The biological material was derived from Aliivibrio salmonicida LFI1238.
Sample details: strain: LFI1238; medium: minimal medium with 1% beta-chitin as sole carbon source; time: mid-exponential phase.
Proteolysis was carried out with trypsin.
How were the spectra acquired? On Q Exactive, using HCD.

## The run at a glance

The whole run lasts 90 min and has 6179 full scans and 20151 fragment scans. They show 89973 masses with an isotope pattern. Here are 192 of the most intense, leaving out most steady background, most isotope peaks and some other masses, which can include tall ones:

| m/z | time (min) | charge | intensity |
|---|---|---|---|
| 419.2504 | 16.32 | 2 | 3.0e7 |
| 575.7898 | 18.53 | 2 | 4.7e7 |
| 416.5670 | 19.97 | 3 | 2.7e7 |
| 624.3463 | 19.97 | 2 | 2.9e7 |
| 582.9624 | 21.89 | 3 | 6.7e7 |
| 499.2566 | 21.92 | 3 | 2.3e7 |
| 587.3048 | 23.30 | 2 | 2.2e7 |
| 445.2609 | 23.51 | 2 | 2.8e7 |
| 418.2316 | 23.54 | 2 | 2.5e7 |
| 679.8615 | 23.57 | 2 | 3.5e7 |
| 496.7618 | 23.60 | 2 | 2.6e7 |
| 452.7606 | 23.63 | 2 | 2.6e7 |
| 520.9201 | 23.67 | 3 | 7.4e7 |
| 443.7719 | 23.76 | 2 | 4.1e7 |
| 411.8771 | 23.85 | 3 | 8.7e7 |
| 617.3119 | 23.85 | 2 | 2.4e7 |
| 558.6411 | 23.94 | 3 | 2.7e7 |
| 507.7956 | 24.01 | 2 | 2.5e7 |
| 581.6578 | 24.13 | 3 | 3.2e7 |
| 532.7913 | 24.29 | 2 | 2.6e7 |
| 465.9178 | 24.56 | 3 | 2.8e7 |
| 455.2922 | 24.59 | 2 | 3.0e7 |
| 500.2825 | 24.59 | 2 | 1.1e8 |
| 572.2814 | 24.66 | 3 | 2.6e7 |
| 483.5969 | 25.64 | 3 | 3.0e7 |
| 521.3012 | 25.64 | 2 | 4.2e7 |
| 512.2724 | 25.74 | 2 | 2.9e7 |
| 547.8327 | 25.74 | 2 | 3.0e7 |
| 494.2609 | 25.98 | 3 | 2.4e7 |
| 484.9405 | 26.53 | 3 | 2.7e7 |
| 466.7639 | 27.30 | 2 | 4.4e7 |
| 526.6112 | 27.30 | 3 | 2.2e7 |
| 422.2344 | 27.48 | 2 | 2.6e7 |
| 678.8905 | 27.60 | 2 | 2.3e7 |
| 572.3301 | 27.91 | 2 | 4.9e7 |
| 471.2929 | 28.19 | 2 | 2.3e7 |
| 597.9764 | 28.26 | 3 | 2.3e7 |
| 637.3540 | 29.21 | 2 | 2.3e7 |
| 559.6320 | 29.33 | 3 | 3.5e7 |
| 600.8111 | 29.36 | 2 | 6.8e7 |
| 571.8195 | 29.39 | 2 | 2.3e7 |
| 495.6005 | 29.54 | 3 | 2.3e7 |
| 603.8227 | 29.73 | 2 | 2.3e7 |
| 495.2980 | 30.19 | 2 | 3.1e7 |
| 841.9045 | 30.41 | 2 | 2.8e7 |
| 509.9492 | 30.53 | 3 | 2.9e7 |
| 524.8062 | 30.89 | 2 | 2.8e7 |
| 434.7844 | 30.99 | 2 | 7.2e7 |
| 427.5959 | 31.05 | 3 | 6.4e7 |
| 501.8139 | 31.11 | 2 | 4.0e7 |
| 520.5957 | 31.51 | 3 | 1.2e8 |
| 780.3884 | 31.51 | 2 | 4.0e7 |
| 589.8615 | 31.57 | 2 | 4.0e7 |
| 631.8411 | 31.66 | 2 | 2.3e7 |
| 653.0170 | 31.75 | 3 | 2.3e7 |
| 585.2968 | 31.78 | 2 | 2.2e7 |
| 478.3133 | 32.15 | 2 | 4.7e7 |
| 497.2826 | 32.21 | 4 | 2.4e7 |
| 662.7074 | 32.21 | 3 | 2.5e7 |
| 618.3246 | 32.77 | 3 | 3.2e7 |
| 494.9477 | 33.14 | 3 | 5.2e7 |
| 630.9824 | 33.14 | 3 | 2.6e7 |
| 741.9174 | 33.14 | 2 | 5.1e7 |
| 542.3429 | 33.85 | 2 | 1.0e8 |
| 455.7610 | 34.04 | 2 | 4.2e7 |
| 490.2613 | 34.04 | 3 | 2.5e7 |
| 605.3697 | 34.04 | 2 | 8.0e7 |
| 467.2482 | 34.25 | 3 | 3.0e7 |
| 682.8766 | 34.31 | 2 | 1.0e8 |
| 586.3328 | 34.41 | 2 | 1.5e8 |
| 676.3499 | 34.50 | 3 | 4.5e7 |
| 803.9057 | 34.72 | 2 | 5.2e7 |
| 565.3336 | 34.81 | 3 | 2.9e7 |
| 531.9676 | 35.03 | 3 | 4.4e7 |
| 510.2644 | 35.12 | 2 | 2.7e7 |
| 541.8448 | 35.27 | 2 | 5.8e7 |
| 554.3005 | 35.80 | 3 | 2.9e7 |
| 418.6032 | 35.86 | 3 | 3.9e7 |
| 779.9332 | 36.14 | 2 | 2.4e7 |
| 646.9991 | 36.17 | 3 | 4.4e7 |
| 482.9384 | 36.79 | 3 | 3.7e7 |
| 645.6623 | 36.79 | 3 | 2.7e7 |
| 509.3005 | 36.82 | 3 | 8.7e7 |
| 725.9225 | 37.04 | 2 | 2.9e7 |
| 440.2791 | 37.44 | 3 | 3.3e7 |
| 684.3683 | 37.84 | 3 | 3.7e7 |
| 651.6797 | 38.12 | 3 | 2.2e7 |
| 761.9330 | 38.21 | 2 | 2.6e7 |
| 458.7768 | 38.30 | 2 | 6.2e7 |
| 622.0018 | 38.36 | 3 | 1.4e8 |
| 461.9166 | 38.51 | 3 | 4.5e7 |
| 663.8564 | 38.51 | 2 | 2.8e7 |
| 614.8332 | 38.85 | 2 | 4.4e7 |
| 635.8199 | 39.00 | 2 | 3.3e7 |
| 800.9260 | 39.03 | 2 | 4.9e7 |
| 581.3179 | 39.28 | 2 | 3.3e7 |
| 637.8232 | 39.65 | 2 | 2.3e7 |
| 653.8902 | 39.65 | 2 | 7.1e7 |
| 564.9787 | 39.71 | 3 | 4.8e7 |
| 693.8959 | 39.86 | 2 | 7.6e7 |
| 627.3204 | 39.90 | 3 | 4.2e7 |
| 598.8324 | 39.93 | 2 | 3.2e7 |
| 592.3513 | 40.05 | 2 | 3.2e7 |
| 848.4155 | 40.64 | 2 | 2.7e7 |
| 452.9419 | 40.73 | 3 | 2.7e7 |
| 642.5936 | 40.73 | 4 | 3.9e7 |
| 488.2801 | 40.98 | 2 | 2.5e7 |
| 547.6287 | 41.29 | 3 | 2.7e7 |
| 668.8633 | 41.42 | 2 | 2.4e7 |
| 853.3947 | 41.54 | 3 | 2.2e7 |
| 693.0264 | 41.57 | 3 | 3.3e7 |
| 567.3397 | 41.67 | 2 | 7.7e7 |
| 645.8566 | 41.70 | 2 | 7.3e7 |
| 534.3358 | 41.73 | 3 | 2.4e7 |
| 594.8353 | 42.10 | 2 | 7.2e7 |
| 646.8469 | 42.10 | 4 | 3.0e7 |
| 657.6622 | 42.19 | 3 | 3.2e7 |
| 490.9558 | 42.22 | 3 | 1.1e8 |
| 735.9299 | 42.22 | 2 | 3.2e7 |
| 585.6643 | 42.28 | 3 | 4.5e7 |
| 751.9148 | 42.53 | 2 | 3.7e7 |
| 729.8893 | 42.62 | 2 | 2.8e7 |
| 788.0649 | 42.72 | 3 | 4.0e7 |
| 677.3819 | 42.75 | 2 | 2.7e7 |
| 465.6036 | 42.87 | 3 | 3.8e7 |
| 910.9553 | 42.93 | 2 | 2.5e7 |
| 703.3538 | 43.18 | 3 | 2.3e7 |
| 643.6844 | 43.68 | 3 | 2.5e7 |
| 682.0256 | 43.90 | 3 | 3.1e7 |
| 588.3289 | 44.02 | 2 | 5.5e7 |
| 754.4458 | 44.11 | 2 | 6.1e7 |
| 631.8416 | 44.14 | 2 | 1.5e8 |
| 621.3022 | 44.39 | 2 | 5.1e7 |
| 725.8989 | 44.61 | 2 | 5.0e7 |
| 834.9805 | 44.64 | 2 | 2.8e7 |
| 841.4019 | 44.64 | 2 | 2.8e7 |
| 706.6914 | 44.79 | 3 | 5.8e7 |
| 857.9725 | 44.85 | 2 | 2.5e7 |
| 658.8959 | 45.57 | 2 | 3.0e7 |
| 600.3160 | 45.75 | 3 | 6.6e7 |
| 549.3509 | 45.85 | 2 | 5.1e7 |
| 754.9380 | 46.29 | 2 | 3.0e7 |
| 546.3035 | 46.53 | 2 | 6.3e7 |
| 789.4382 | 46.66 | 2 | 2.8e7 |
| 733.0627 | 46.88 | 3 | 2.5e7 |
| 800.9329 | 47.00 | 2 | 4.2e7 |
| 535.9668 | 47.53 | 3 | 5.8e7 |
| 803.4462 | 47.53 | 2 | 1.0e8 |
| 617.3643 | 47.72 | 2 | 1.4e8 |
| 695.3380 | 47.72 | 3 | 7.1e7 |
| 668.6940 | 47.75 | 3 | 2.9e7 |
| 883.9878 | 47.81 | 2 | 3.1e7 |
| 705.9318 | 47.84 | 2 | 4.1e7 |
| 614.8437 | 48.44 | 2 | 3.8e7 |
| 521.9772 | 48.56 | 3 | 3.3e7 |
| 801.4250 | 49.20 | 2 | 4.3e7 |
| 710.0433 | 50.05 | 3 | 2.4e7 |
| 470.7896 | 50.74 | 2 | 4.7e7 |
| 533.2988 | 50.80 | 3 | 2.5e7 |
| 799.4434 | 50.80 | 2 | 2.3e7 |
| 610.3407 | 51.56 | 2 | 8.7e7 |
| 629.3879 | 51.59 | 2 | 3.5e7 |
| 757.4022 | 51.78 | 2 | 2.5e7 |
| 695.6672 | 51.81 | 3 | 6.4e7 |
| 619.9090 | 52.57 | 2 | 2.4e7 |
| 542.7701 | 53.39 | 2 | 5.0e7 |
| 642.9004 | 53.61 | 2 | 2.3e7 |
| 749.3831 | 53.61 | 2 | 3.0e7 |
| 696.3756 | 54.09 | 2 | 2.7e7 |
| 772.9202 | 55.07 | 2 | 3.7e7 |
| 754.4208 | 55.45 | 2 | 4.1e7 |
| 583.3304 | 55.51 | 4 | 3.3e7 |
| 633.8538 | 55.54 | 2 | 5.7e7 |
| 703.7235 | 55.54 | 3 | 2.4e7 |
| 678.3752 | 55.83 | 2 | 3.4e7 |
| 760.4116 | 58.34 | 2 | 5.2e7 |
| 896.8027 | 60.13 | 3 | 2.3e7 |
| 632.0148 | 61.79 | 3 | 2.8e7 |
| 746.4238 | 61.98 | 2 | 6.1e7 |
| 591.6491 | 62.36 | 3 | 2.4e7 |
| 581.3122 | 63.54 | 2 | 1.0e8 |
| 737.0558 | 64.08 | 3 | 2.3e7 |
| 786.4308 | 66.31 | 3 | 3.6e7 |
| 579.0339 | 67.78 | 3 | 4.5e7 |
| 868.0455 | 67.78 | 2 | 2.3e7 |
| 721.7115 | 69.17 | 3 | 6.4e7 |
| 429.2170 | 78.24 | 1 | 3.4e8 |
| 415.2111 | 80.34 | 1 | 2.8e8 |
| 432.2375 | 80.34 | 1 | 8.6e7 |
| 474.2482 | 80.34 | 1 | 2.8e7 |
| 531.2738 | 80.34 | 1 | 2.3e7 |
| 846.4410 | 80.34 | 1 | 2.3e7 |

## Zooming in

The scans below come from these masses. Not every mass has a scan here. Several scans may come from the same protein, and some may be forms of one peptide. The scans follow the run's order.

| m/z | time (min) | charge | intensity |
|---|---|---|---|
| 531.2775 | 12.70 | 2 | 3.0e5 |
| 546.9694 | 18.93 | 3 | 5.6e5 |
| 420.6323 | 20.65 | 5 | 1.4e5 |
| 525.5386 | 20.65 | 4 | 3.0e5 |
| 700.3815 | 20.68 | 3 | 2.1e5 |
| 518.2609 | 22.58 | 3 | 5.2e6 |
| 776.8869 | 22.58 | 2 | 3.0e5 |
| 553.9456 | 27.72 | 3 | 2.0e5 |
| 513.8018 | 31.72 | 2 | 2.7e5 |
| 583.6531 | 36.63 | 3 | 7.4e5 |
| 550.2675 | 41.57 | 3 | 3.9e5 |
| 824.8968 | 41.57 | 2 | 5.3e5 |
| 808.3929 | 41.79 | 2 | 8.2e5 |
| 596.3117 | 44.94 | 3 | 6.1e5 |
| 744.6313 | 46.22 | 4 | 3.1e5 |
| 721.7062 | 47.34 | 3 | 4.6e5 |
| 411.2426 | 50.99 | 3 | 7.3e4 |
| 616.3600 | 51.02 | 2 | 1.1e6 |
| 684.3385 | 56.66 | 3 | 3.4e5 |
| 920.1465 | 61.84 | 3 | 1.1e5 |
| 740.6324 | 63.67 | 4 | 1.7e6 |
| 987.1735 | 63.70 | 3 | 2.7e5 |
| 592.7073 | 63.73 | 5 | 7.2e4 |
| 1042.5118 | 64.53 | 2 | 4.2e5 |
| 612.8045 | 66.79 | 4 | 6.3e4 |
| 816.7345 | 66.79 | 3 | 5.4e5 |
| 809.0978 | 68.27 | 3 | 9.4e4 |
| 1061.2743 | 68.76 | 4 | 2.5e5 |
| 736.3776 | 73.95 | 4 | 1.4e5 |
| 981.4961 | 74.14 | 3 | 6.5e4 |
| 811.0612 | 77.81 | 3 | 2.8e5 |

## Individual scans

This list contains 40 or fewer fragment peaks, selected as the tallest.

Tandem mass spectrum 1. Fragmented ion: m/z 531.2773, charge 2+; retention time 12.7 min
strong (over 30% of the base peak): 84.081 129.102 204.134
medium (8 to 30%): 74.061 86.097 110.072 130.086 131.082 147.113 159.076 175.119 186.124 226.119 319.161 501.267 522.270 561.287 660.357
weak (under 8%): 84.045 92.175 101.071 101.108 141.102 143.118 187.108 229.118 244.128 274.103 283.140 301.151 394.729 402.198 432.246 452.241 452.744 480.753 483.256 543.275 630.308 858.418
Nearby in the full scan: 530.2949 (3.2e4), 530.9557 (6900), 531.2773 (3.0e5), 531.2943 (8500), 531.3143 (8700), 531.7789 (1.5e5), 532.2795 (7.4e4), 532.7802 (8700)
Rank 1: TGDKVELDGK - 99%
Source protein: Integration host factor subunit beta (ihfB, B6EIY1)
Fragment ions: 74.06 is a1 | 84.05 is immonium E-H2O | 84.08 is immonium K-NH3 | 86.10 is immonium L/I | 101.11 is immonium K | 129.10 is y1-H2O | 130.09 is y1-NH3 | 131.08 is a2 | 147.11 is y1 | 159.08 is b2 | 186.12 is y2-H2O | 187.11 is y2-NH3 | 204.13 is y2 | 229.12 is internal-VE | 244.13 is internal-DK | 274.10 is b3 | 301.15 is y3-H2O | 319.16 is y3 | 394.73 is y7++ | 402.20 is b4 | 432.25 is y4 | 452.24 is y8++ | 480.75 is y9++ | 483.26 is b5-H2O | 501.27 is b5 | 522.27 is precursor-H2O++ | 543.28 is y5-H2O | 561.29 is y5 | 630.31 is b6 | 660.36 is y6 | 858.42 is b8

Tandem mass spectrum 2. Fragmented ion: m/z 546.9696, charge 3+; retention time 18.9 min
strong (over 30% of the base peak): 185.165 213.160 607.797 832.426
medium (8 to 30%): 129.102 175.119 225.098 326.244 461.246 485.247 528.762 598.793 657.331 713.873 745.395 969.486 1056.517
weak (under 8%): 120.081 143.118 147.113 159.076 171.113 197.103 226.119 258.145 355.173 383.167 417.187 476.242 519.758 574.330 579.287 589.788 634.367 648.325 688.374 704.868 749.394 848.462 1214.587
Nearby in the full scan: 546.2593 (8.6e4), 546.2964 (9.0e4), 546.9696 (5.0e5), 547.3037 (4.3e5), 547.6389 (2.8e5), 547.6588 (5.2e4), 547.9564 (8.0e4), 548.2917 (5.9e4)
Rank 1: IVLVGTSHSGNIGSAAR - 99%
Source protein: tRNA (cytidine/uridine-2'-O-)-methyltransferase TrmJ (yfhQ, B6EGX3)
Fragment ions: 143.12 is internal-IG-CO | 159.08 is internal-GT | 171.11 is internal-IG | 175.12 is y1 | 185.17 is a2 | 197.10 is internal-SH-CO | 213.16 is b2 | 225.10 is internal-SH | 258.15 is internal-VGT | 326.24 is b3 | 383.17 is internal-GTSH | 461.25 is y5 | 476.24 is y10-H2O++ | 485.25 is y10++ | 519.76 is y11-H2O++ | 528.76 is y11++ | 574.33 is y6 | 579.29 is y12++ | 598.79 is y13-H2O++ | 607.80 is y13++ | 648.33 is y14-H2O++ | 657.33 is y14++ | 688.37 is y7 | 704.87 is y15-H2O++ | 713.87 is y15++ | 745.40 is y8 | 832.43 is y9 | 969.49 is y10 | 1056.52 is y11 | 1214.59 is y13

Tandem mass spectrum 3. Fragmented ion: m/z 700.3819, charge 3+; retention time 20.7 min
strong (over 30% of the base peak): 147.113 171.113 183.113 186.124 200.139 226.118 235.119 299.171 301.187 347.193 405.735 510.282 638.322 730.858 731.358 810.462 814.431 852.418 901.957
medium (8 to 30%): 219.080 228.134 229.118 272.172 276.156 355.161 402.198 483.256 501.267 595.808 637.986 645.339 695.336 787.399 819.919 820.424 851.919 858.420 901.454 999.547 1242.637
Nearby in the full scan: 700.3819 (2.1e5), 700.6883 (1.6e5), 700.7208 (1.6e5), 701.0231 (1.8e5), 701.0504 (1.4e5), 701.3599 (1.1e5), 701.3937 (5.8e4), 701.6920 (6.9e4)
Against scan 1, this peptide measures about 1037.58 Da heavier. Shared peaks include that scan's b4, b5, b8 and y1. Moved by the same mass, divided by the ion's charge: scan 1's y9++ to 999.55 (y18++ here).
Rank 1: TGDKVELDGKFVPHFKPGK - 90%
Source protein: Integration host factor subunit beta (ihfB, B6EIY1)
Fragment ions: 147.11 is y1 | 186.12 is y2-H2O | 301.19 is y3 | 402.20 is b4 | 405.74 is y7++ | 483.26 is b5-H2O | 501.27 is b5 | 510.28 is internal-PHFK | 595.81 is b11++ | 645.34 is b12++ | 810.46 is y7 | 858.42 is b8 | 999.55 is y18++
Apparently also in the isolation window: AVQVEIAM(ox)NEGKPQEIAEK, charge 3, m/z 700.69; its peaks: 171.11 is b2 | 276.16 is y2 | 299.17 is b3 | 347.19 is y3 | 814.43 is y7 | 1242.64 is y11

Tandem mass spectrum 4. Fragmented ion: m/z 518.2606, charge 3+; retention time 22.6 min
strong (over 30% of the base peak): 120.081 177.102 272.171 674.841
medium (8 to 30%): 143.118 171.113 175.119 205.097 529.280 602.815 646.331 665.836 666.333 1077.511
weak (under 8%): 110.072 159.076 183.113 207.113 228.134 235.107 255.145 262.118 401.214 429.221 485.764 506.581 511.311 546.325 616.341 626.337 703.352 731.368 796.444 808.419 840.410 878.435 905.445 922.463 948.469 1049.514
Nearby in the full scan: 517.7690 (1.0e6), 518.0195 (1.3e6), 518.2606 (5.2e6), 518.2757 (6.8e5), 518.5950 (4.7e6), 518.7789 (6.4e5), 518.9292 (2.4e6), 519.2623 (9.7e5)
Rank 1: GFGSFSLHYREPR - 99%
Source protein: Integration host factor subunit beta (ihfB, B6EIY1)
Fragment ions: 110.07 is immonium H | 120.08 is immonium F | 175.12 is y1 | 177.10 is a2 | 205.10 is b2 | 207.11 is internal-SF-CO | 235.11 is internal-SF | 255.15 is y2-NH3 | 262.12 is b3 | 272.17 is y2 | 401.21 is y3 | 429.22 is y6++ | 485.76 is y7++ | 529.28 is y8++ | 602.82 is y9++ | 646.33 is y10++ | 665.84 is y11-H2O++ | 666.33 is y11-NH3++ | 674.84 is y11++ | 703.35 is y5-NH3 | 840.41 is y6-NH3

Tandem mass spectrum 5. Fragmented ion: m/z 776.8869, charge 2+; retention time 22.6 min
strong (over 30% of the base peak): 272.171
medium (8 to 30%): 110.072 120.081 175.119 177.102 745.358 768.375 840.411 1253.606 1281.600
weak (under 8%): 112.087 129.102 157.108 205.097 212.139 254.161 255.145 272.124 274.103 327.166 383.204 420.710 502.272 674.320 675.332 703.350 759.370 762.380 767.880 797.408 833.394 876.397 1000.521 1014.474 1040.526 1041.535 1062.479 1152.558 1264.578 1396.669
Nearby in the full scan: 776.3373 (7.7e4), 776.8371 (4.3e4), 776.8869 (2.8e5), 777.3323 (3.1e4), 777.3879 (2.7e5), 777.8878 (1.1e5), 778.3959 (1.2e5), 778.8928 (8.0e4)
Same neutral mass as scan 4, in a different charge state and at about the same time. Shared peaks include scan 4's b2, y1 and y2.
Rank 1: GFGSFSLHYREPR - 90%
Source protein: Integration host factor subunit beta (ihfB, B6EIY1)
Fragment ions: 110.07 is immonium H | 112.09 is immonium R-NH3 | 120.08 is immonium F | 157.11 is y1-H2O | 175.12 is y1 | 177.10 is a2 | 205.10 is b2 | 254.16 is y2-H2O | 255.15 is y2-NH3 | 272.17 is y2 | 383.20 is y3-H2O | 420.71 is y6-NH3++ | 703.35 is y5-NH3 | 767.88 is precursor-H2O++ | 768.38 is precursor-NH3++ | 833.39 is b8 | 840.41 is y6-NH3 | 1040.53 is y8-NH3 | 1041.54 is y8-NH3 isotope | 1152.56 is b10 | 1253.61 is a11 | 1264.58 is b11-NH3 | 1281.60 is b11

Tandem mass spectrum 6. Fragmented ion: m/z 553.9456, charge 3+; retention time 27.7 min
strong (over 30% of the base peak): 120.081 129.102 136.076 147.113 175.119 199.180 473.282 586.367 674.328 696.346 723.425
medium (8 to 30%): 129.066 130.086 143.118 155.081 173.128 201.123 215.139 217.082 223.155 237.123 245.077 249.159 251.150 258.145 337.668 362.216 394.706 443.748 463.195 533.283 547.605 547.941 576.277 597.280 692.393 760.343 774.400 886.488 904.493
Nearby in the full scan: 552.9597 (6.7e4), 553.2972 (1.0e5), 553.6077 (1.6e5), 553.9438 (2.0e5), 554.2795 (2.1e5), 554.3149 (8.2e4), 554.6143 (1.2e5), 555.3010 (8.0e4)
Rank 1: QASEDELYHLAVQR via the M+1 peak - 90%
Source protein: Imidazolonepropionase (hutI, B6ERX5)
Fragment ions: 136.08 is immonium Y | 175.12 is y1 | 362.22 is y6++ | 443.75 is y7++ | 473.28 is y4 | 547.61 is precursor-H2O+++ | 547.94 is precursor-H2O+++ isotope | 586.37 is y5 | 723.43 is y6 | 886.49 is y7

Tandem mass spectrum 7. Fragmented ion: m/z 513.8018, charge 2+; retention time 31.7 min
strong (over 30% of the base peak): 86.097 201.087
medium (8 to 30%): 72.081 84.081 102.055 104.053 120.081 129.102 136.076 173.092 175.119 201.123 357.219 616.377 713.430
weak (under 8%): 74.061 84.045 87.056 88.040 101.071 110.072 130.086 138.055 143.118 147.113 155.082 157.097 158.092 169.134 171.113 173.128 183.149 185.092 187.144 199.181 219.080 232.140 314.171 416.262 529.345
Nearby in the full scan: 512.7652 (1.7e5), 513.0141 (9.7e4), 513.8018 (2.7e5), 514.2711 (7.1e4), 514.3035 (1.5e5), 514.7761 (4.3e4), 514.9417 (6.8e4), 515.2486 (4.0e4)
Rank 1: AELPSLGAIR - 99%
Source protein: NADP or NAD utilising oxidoreductase (VSAL_II0842, B6ESA9)
Fragment ions: 84.05 is immonium E-H2O | 86.10 is immonium L/I | 102.06 is immonium E | 143.12 is internal-LG-CO | 157.10 is internal-PS-CO | 158.09 is y1-NH3 | 171.11 is internal-LG | 173.09 is a2 | 173.13 is internal-SL-CO | 175.12 is y1 | 185.09 is internal-PS | 201.09 is b2 | 201.12 is internal-SL | 314.17 is b3 | 357.22 is y7++ | 416.26 is y4 | 529.35 is y5 | 616.38 is y6 | 713.43 is y7

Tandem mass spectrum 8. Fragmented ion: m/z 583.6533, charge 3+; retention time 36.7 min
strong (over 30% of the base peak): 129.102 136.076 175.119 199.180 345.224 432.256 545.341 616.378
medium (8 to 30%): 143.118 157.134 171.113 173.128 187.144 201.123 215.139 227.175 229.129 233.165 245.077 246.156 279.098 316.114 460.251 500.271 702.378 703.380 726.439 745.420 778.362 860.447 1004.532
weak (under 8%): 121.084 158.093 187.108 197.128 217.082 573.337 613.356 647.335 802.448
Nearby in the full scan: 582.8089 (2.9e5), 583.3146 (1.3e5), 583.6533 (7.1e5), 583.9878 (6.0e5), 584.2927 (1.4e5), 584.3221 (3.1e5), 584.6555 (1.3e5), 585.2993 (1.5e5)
Rank 1: LIKEELYDEALSVAR - 99%
Source protein: Methionine synthase (metH, B6ELR4)
Fragment ions: 136.08 is immonium Y | 143.12 is internal-VA-CO | 158.09 is y1-NH3 | 171.11 is internal-VA | 173.13 is internal-LS-CO | 175.12 is y1 | 187.11 is internal-SV | 199.18 is a2 | 201.12 is internal-LS | 217.08 is internal-DE-CO | 227.18 is b2 | 229.13 is y2-NH3 | 245.08 is internal-DE | 246.16 is y2 | 279.10 is internal-YD | 316.11 is internal-DEA | 345.22 is y3 | 432.26 is y4 | 500.27 is internal-IKEE | 545.34 is y5 | 613.36 is b5 | 616.38 is y6 | 726.44 is b6 | 745.42 is y7 | 860.45 is y8 | 1004.53 is b8

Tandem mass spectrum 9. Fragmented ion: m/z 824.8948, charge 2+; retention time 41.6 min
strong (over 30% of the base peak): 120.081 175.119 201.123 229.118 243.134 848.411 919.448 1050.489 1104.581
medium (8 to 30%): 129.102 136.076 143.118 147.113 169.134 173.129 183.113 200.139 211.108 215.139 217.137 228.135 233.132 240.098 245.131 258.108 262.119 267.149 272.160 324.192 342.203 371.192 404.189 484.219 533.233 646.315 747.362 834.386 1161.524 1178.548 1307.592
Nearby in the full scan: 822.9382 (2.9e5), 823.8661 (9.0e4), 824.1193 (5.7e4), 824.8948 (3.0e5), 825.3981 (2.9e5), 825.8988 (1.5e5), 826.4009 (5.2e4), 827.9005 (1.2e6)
Rank 1: EVLEQMATTLEGGDR - 99%
Source protein: Integration host factor subunit beta (ihfB, B6EIY1)
Fragment ions: 175.12 is y1 | 201.12 is a2 | 211.11 is b2-H2O | 215.14 is internal-TL | 229.12 is b2 | 240.10 is internal-EQ-H2O | 243.13 is internal-LE | 258.11 is internal-EQ | 324.19 is b3-H2O | 342.20 is b3 | 371.19 is internal-LEQ | 404.19 is y4 | 533.23 is y5 | 646.32 is y6 | 747.36 is y7 | 848.41 is y8 | 919.45 is y9 | 1050.49 is y10 | 1161.52 is y11-NH3 | 1178.55 is y11 | 1307.59 is y12

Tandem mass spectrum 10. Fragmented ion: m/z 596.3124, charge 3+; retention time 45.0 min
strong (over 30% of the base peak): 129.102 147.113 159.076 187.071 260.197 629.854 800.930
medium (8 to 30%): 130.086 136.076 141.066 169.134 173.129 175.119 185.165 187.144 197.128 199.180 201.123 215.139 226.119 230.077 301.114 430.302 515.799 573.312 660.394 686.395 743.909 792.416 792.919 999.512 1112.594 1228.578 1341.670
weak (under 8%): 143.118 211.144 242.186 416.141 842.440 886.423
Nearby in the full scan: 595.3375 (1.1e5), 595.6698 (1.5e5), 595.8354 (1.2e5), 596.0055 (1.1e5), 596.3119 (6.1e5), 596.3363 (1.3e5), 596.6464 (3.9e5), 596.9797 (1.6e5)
Rank 1: DANDLLDRVDTEGLLK - 99%
Source protein: Methionine synthase (metH, B6ELR4)
Fragment ions: 129.10 is y1-H2O | 130.09 is y1-NH3 | 147.11 is y1 | 159.08 is a2 | 187.07 is b2 | 187.14 is y3++ | 230.08 is internal-ND | 242.19 is y2-H2O | 260.20 is y2 | 301.11 is b3 | 416.14 is b4 | 430.30 is y4 | 515.80 is y9++ | 573.31 is y10++ | 629.85 is y11++ | 660.39 is y6 | 686.40 is y12++ | 743.91 is y13++ | 792.42 is y14-NH3++ | 792.92 is y14-NH3++ isotope | 800.93 is y14++ | 1228.58 is b11

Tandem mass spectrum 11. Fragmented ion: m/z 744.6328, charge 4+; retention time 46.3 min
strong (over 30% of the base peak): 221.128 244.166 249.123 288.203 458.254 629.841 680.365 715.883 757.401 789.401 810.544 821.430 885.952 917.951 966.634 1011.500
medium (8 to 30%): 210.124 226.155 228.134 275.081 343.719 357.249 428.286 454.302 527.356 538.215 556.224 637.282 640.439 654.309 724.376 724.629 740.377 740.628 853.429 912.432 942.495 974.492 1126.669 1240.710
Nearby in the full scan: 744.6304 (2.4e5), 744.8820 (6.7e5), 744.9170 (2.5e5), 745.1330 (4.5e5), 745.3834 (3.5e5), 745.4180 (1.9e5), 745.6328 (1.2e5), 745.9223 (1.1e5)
Rank 1: QVEDTVKEVLEQM(ox)ATTLEGGDRIEIR - 90%
Source protein: Integration host factor subunit beta (ihfB, B6EIY1)
Fragment ions: 210.12 is b2-H2O | 228.13 is b2 | 288.20 is y2 | 343.72 is y5++ | 458.25 is y8++ | 556.22 is b5-NH3 | 629.84 is y11++ | 654.31 is b6-H2O | 680.37 is y12++ | 715.88 is y13++ | 740.38 is precursor-NH3++++ | 740.63 is precursor-NH3++++ isotope | 757.40 is y14-CH4SO++ | 789.40 is y14++ | 821.43 is y15-CH4SO++ | 853.43 is y15++ | 885.95 is y16-CH4SO++ | 912.43 is b8-NH3 | 917.95 is y16++ | 942.50 is y17-CH4SO++ | 974.49 is y17++ | 1011.50 is b9-NH3
Apparently also in the isolation window: TFNC(cam)GVGLIVALPK, charge 2, m/z 744.92; its peaks: 244.17 is y2 | 249.12 is b2 | 357.25 is y3 | 428.29 is y4 | 527.36 is y5 | 640.44 is y6 | 810.54 is y8 | 966.63 is y10 | 1126.67 is y11 | 1240.71 is y12

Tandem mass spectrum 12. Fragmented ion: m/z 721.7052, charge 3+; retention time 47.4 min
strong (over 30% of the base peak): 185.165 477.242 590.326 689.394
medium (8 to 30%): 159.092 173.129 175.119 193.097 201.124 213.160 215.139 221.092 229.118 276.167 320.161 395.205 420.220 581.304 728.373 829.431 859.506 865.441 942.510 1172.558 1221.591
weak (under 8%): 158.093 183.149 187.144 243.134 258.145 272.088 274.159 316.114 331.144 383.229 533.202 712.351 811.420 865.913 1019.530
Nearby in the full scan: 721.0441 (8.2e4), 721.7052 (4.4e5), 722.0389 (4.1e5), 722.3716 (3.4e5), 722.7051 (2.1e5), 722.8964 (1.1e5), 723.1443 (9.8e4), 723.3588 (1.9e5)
Rank 1: IVSTLDEAISDC(cam)GLVIGSSAR - 99%
Source protein: tRNA (cytidine/uridine-2'-O-)-methyltransferase TrmJ (yfhQ, B6EGX3)
Fragment ions: 158.09 is y1-NH3 | 173.13 is internal-IS-CO | 175.12 is y1 | 185.17 is a2 | 187.14 is internal-TL-CO | 201.12 is internal-IS | 213.16 is b2 | 215.14 is internal-TL | 229.12 is internal-LD | 258.15 is internal-IGS | 316.11 is internal-DEA | 331.14 is internal-C(cam)GL | 383.23 is b4-H2O | 420.22 is y4 | 477.24 is y5 | 590.33 is y6 | 689.39 is y7 | 811.42 is b8-H2O | 829.43 is b8 | 859.51 is y9 | 942.51 is b9 | 1019.53 is y10 | 1221.59 is y12

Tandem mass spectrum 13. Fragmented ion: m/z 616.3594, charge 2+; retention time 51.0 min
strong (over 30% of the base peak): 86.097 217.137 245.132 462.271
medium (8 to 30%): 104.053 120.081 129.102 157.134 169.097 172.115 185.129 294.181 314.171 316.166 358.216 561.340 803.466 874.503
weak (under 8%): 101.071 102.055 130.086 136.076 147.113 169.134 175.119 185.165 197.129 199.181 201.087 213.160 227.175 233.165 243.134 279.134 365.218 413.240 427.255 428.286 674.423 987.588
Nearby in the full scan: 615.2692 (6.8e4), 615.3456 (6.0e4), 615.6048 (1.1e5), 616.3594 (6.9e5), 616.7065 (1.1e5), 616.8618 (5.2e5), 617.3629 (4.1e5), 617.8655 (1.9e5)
Rank 1: MLIAEIVPAFK - 99%
Source protein: Ascorbate-specific PTS system EIIC component (VSAL_II0824, B6ES92)
Fragment ions: 86.10 is immonium L/I | 102.06 is immonium E | 104.05 is immonium M | 120.08 is immonium F | 129.10 is y1-H2O | 130.09 is y1-NH3 | 147.11 is y1 | 157.13 is internal-IA-CO | 169.10 is internal-PA | 169.13 is internal-VP-CO | 185.13 is internal-IA | 185.17 is internal-IV-CO | 197.13 is internal-VP | 199.18 is internal-LI-CO | 201.09 is internal-AE | 213.16 is internal-IV | 217.14 is a2 | 227.18 is internal-LI | 243.13 is internal-EI | 245.13 is b2 | 294.18 is y2 | 314.17 is internal-IAE | 316.17 is internal-PAF | 358.22 is b3 | 365.22 is y3 | 413.24 is internal-AEIV | 427.26 is internal-LIAE | 462.27 is y4 | 561.34 is y5 | 674.42 is y6 | 803.47 is y7 | 874.50 is y8 | 987.59 is y9

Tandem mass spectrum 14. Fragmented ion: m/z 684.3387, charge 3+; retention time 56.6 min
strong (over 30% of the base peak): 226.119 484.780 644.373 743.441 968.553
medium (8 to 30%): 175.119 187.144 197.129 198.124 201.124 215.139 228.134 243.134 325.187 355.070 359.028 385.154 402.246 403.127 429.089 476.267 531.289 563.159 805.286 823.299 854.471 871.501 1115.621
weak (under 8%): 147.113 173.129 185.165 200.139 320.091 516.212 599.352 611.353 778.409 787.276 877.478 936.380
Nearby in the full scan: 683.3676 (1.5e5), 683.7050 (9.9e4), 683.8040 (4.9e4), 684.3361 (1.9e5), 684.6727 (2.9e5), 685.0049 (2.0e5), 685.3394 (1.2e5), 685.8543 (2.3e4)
Rank 1: no peptide assigned

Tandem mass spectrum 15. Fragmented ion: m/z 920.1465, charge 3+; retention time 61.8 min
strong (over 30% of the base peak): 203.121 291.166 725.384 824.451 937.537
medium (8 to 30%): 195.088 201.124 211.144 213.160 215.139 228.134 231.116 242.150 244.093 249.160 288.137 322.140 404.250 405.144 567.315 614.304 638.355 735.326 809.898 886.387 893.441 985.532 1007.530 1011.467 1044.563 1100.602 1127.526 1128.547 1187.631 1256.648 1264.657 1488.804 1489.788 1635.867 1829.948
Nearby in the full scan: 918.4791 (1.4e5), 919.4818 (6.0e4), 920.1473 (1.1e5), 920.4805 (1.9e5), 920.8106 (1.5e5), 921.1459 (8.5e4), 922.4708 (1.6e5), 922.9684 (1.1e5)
Rank 1: VMGTDQLAIGHFSTLSYIVSAYIGSK - 99%
Source protein: Ascorbate-specific PTS system EIIC component (VSAL_II0824, B6ES92)
Fragment ions: 195.09 is internal-GH | 201.12 is internal-LS | 203.12 is a2 | 213.16 is internal-IV | 215.14 is internal-TL | 231.12 is b2 | 242.15 is internal-QL | 244.09 is internal-DQ | 288.14 is b3 | 291.17 is y3 | 322.14 is internal-SAY | 404.25 is y4 | 405.14 is internal-MGTD | 567.32 is y5 | 638.36 is y6 | 725.38 is y7 | 824.45 is y8 | 937.54 is y9 | 1007.53 is y19++ | 1100.60 is y10 | 1187.63 is y11 | 1264.66 is y24++ | 1488.80 is y14 | 1635.87 is y15 | 1829.95 is y17

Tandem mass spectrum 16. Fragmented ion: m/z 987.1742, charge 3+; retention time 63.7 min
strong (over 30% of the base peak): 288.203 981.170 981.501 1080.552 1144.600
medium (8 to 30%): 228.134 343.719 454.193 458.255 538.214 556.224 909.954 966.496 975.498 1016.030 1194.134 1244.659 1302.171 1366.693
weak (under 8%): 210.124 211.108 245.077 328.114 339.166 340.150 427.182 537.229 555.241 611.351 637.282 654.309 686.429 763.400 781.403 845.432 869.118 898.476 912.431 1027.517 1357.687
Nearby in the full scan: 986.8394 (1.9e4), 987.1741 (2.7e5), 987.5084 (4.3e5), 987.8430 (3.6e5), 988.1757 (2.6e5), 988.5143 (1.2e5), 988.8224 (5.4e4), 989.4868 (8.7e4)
Relative to scan 11, this peptide measures about 16.00 Da lighter. Recurring here: that scan's b2, y2, y5++ and y8++. Shifted by that mass, divided by the ion's charge: scan 11's y14++ to 781.40, y15++ to 845.43, y16++ to 909.95, y17++ to 966.50.
Rank 1: QVEDTVKEVLEQMATTLEGGDRIEIR - 99%
Source protein: Integration host factor subunit beta (ihfB, B6EIY1)
Fragment ions: 210.12 is b2-H2O | 211.11 is b2-NH3 | 228.13 is b2 | 245.08 is internal-ED | 288.20 is y2 | 339.17 is b3-H2O | 340.15 is b3-NH3 | 343.72 is y5++ | 454.19 is b4-H2O | 458.26 is y8++ | 555.24 is b5-H2O | 556.22 is b5-NH3 | 654.31 is b6-H2O | 686.43 is y5 | 781.40 is y14++ | 845.43 is y15++ | 898.48 is y8-NH3 | 909.95 is y16++ | 912.43 is b8-NH3 | 966.50 is y17++ | 981.17 is precursor-H2O+++ | 981.50 is precursor-NH3+++ | 1016.03 is y18++ | 1027.52 is y9-NH3 | 1080.55 is y19++ | 1144.60 is y20++ | 1194.13 is y21++ | 1244.66 is y22++ | 1302.17 is y23++ | 1357.69 is y24-H2O++ | 1366.69 is y24++

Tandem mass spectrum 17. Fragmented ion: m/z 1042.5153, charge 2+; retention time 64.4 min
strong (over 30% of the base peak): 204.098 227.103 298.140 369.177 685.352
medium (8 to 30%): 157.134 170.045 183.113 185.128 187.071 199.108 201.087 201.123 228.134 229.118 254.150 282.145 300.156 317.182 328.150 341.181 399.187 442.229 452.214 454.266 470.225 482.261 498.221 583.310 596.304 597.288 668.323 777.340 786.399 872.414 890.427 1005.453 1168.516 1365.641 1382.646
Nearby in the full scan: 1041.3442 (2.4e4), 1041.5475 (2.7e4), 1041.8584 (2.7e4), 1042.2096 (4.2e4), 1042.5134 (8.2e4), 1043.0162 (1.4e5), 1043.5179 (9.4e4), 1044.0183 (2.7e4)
Rank 1: unidentified

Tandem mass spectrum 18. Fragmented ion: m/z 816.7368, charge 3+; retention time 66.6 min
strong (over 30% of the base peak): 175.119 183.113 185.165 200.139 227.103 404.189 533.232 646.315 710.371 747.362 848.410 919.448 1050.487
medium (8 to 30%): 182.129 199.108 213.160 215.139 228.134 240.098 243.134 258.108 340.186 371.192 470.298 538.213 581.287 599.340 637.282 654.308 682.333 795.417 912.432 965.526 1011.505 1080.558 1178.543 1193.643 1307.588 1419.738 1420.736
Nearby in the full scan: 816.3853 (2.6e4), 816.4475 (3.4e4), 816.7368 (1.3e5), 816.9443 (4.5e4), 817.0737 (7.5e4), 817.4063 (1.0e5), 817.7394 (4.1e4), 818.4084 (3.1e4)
Compared with scan 9, the neutral mass is about 799.41 Da heavier. Recurring here: scan 9's y5, y6, y7, y8, y9, y10, y11 and y12.
Rank 1: QVEDTVKEVLEQMATTLEGGDR - 99%
Source protein: Integration host factor subunit beta (ihfB, B6EIY1)
Fragment ions: 175.12 is y1 | 185.17 is internal-VL-CO | 200.14 is a2 | 213.16 is internal-VL | 215.14 is internal-TL | 228.13 is b2 | 240.10 is internal-EQ-H2O | 243.13 is internal-LE | 258.11 is internal-EQ | 371.19 is internal-LEQ | 404.19 is y4 | 470.30 is internal-KEVL | 533.23 is y5 | 646.32 is y6 | 747.36 is y7 | 848.41 is y8 | 912.43 is b8-NH3 | 919.45 is y9 | 1011.51 is b9-NH3 | 1050.49 is y10 | 1178.54 is y11 | 1307.59 is y12

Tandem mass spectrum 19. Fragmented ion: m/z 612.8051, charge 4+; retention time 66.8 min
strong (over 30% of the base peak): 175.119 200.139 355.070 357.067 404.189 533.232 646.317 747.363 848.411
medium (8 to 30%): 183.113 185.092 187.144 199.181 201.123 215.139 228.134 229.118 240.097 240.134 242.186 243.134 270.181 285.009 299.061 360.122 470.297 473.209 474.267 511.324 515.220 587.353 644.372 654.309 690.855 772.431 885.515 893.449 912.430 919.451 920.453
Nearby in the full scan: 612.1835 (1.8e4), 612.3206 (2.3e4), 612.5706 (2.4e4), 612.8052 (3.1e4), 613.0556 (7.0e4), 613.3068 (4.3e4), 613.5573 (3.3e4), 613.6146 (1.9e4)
Same neutral mass as scan 18, in a different charge state and at about the same time. Recurring here: scan 18's b2, y1, y4, y5, y6, y7, y8 and y9.
Rank 1: QVEDTVKEVLEQMATTLEGGDR - 90%
Source protein: Integration host factor subunit beta (ihfB, B6EIY1)
Fragment ions: 175.12 is y1 | 183.11 is internal-TV-H2O | 187.14 is internal-TL-CO | 200.14 is a2 | 201.12 is internal-TV | 215.14 is internal-TL | 228.13 is b2 | 229.12 is internal-VE | 243.13 is internal-LE | 404.19 is y4 | 470.30 is internal-KEVL | 515.22 is y5-H2O | 533.23 is y5 | 646.32 is y6 | 690.86 is b12-H2O++ | 747.36 is y7 | 848.41 is y8 | 912.43 is b8-NH3 | 919.45 is y9 | 920.45 is y9 isotope

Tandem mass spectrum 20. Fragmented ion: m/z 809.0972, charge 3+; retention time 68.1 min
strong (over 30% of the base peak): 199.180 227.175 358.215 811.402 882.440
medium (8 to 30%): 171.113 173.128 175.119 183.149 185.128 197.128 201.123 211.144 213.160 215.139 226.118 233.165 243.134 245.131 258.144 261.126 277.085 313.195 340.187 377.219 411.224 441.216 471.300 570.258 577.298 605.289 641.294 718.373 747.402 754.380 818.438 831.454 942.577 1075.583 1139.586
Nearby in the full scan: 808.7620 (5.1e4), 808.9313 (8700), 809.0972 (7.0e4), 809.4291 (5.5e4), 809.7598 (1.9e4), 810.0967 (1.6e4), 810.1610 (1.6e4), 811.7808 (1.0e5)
Rank 1: no peptide assigned

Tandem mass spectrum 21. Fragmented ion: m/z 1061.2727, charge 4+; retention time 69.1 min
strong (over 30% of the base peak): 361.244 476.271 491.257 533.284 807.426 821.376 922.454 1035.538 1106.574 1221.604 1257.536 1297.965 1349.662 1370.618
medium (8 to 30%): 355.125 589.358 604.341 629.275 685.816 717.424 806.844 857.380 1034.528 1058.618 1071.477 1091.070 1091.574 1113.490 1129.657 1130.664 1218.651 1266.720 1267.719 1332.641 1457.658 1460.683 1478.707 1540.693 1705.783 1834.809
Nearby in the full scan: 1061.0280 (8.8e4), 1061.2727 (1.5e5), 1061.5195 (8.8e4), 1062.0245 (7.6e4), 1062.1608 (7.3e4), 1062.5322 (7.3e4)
Rank 1: no reliable match

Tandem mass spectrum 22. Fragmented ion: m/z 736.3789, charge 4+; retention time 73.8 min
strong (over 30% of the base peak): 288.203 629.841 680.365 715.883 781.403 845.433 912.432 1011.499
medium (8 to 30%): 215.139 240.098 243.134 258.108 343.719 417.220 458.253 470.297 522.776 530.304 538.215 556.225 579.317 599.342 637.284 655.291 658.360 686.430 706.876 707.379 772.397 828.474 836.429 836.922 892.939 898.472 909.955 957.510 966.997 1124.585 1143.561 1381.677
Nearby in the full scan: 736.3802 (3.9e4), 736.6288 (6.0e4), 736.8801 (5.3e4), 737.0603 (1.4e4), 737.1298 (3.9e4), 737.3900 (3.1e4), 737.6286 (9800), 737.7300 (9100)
Relative to scan 16, this peptide measures about 17.01 Da lighter. Recurring here: scan 16's y2, y5, y5++, y8++, y14++, y15++ and y16++.
Rank 1: (pyro)-QVEDTVKEVLEQMATTLEGGDRIEIR - 99%
Source protein: Integration host factor subunit beta (ihfB, B6EIY1)
Fragment ions: 215.14 is internal-TL | 240.10 is internal-EQ-H2O | 243.13 is internal-LE | 258.11 is internal-EQ | 288.20 is y2 | 343.72 is y5++ | 458.25 is y8++ | 470.30 is internal-KEVL | 522.78 is y9++ | 538.22 is b5-H2O | 556.23 is b5 | 579.32 is y10++ | 629.84 is y11++ | 637.28 is b6-H2O | 655.29 is b6 | 680.37 is y12++ | 686.43 is y5 | 706.88 is y13-H2O++ | 707.38 is y13-H2O++ isotope | 715.88 is y13++ | 772.40 is y14-H2O++ | 781.40 is y14++ | 836.43 is y15-H2O++ | 836.92 is y15-NH3++ | 845.43 is y15++ | 898.47 is y8-NH3 | 909.96 is y16++ | 912.43 is b8 | 1011.50 is b9 | 1124.59 is b10 | 1381.68 is b12

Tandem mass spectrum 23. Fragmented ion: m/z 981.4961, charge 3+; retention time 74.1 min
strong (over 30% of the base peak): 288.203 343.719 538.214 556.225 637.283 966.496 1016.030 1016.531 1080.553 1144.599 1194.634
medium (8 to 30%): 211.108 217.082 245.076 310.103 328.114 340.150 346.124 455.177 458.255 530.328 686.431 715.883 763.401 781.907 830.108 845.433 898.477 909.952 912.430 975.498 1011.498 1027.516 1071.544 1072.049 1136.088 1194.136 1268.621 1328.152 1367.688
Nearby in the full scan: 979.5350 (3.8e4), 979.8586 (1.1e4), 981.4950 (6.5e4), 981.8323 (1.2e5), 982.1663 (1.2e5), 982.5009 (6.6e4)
Same neutral mass as scan 22, in a different charge state and at about the same time. The peaks in common include scan 22's b9, y2, y5, y5++, y8++, y13++, y15++ and y16++.
Rank 1: (pyro)-QVEDTVKEVLEQMATTLEGGDRIEIR - 99%
Source protein: Integration host factor subunit beta (ihfB, B6EIY1)
Fragment ions: 211.11 is b2 | 217.08 is internal-DT | 245.08 is internal-ED | 288.20 is y2 | 328.11 is internal-EDT-H2O | 340.15 is b3 | 343.72 is y5++ | 346.12 is internal-EDT | 455.18 is b4 | 458.26 is y8++ | 530.33 is y4 | 538.21 is b5-H2O | 556.23 is b5 | 637.28 is b6-H2O | 686.43 is y5 | 715.88 is y13++ | 845.43 is y15++ | 898.48 is y8-NH3 | 909.95 is y16++ | 912.43 is b8 | 966.50 is y17++ | 975.50 is precursor-H2O+++ | 1011.50 is b9 | 1016.03 is y18++ | 1016.53 is y18++ isotope | 1027.52 is y9-NH3 | 1071.54 is y19-H2O++ | 1072.05 is y19-H2O++ isotope | 1080.55 is y19++ | 1136.09 is y20-NH3++ | 1144.60 is y20++ | 1194.14 is y21++ | 1194.63 is y21++ isotope | 1328.15 is b24++

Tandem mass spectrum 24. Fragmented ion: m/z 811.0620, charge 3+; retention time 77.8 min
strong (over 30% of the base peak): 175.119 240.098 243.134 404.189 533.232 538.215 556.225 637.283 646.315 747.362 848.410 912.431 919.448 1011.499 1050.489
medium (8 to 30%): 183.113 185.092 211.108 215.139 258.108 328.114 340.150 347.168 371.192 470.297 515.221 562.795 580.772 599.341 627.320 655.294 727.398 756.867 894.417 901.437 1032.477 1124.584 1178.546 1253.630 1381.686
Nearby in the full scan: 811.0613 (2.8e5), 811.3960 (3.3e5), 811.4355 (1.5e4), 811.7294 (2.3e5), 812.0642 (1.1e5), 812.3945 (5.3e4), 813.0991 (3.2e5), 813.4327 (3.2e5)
Against scan 18, the neutral mass is about 17.02 Da lighter. Shared peaks include scan 18's y4, y5, y6, y7, y8, y9, y10 and y11. Shifted by that mass: scan 18's b2 to 211.11.
Rank 1: (pyro)-QVEDTVKEVLEQMATTLEGGDR - 99%
Source protein: Integration host factor subunit beta (ihfB, B6EIY1)
Fragment ions: 175.12 is y1 | 183.11 is a2 | 211.11 is b2 | 215.14 is internal-TL | 240.10 is internal-EQ-H2O | 243.13 is internal-LE | 258.11 is internal-EQ | 340.15 is b3 | 347.17 is y3 | 371.19 is internal-LEQ | 404.19 is y4 | 470.30 is internal-KEVL | 515.22 is y5-H2O | 533.23 is y5 | 538.22 is b5-H2O | 556.23 is b5 | 562.80 is b10++ | 580.77 is y11-H2O++ | 627.32 is b11++ | 637.28 is b6-H2O | 646.32 is y6 | 655.29 is b6 | 747.36 is y7 | 756.87 is b13++ | 848.41 is y8 | 894.42 is b8-H2O | 901.44 is y9-H2O | 912.43 is b8 | 919.45 is y9 | 1011.50 is b9 | 1032.48 is y10-H2O | 1050.49 is y10 | 1124.58 is b10 | 1178.55 is y11 | 1253.63 is b11 | 1381.69 is b12

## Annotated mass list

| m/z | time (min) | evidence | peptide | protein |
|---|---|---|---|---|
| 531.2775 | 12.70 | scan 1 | TGDKVELDGK | ihfB |
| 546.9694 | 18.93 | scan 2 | IVLVGTSHSGNIGSAAR | yfhQ |
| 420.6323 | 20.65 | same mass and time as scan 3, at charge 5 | TGDKVELDGKFVPHFKPGK | ihfB |
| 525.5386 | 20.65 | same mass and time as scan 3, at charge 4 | TGDKVELDGKFVPHFKPGK | ihfB |
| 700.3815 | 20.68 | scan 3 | TGDKVELDGKFVPHFKPGK | ihfB |
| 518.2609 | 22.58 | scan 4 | GFGSFSLHYREPR | ihfB |
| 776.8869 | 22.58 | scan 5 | GFGSFSLHYREPR | ihfB |
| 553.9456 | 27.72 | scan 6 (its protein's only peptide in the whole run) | QASEDELYHLAVQR via the M+1 peak | hutI (rests on one peptide) |
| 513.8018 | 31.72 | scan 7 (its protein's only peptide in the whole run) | AELPSLGAIR | NADP or NAD utilising oxidoreductase (B6ESA9) (rests on one peptide) |
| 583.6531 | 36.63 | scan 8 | LIKEELYDEALSVAR | metH |
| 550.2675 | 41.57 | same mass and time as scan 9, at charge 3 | EVLEQMATTLEGGDR | ihfB |
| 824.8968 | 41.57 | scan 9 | EVLEQMATTLEGGDR | ihfB |
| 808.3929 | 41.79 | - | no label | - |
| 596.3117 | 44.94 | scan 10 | DANDLLDRVDTEGLLK | metH |
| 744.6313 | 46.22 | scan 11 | QVEDTVKEVLEQM(ox)ATTLEGGDRIEIR | ihfB |
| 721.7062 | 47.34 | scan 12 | IVSTLDEAISDC(cam)GLVIGSSAR | yfhQ |
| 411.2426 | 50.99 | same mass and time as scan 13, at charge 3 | MLIAEIVPAFK | Ascorbate-specific PTS system EIIC component (B6ES92) |
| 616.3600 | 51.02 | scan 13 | MLIAEIVPAFK | Ascorbate-specific PTS system EIIC component (B6ES92) |
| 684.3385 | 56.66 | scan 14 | no label | - |
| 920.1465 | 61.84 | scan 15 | VMGTDQLAIGHFSTLSYIVSAYIGSK | Ascorbate-specific PTS system EIIC component (B6ES92) |
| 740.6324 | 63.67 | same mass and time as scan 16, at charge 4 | QVEDTVKEVLEQMATTLEGGDRIEIR | ihfB |
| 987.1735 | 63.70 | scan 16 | QVEDTVKEVLEQMATTLEGGDRIEIR | ihfB |
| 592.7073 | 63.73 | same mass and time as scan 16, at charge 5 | QVEDTVKEVLEQMATTLEGGDRIEIR | ihfB |
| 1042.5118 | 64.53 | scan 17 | no label | - |
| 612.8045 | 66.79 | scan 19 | QVEDTVKEVLEQMATTLEGGDR | ihfB |
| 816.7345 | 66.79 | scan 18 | QVEDTVKEVLEQMATTLEGGDR | ihfB |
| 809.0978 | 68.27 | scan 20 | no label | - |
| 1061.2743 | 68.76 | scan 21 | no label | - |
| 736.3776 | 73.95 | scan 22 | (pyro)-QVEDTVKEVLEQMATTLEGGDRIEIR | ihfB |
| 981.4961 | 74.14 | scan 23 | (pyro)-QVEDTVKEVLEQMATTLEGGDRIEIR | ihfB |
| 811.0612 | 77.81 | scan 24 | (pyro)-QVEDTVKEVLEQMATTLEGGDR | ihfB |

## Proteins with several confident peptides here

- Scans 1, 3, 4, 5, 9, 11, 16, 18, 19, 22, 23 and 24: 6 peptides of Integration host factor subunit beta (ihfB, B6EIY1). These scans cover residues 21-59 and 66-84 of its 93 residues.
- Scans 2 and 12: 2 peptides of tRNA (cytidine/uridine-2'-O-)-methyltransferase TrmJ (yfhQ, B6EGX3). These scans cover residues 7-23 and 62-82 of its 242 residues.
- Scans 8 and 10: 2 peptides of Methionine synthase (metH, B6ELR4). These scans cover residues 376-390 and 982-997 of its 1226 residues.
- Scans 13 and 15: 2 peptides of Ascorbate-specific PTS system EIIC component (VSAL_II0824, B6ES92). These scans cover residues 174-199 and 279-289 of its 418 residues.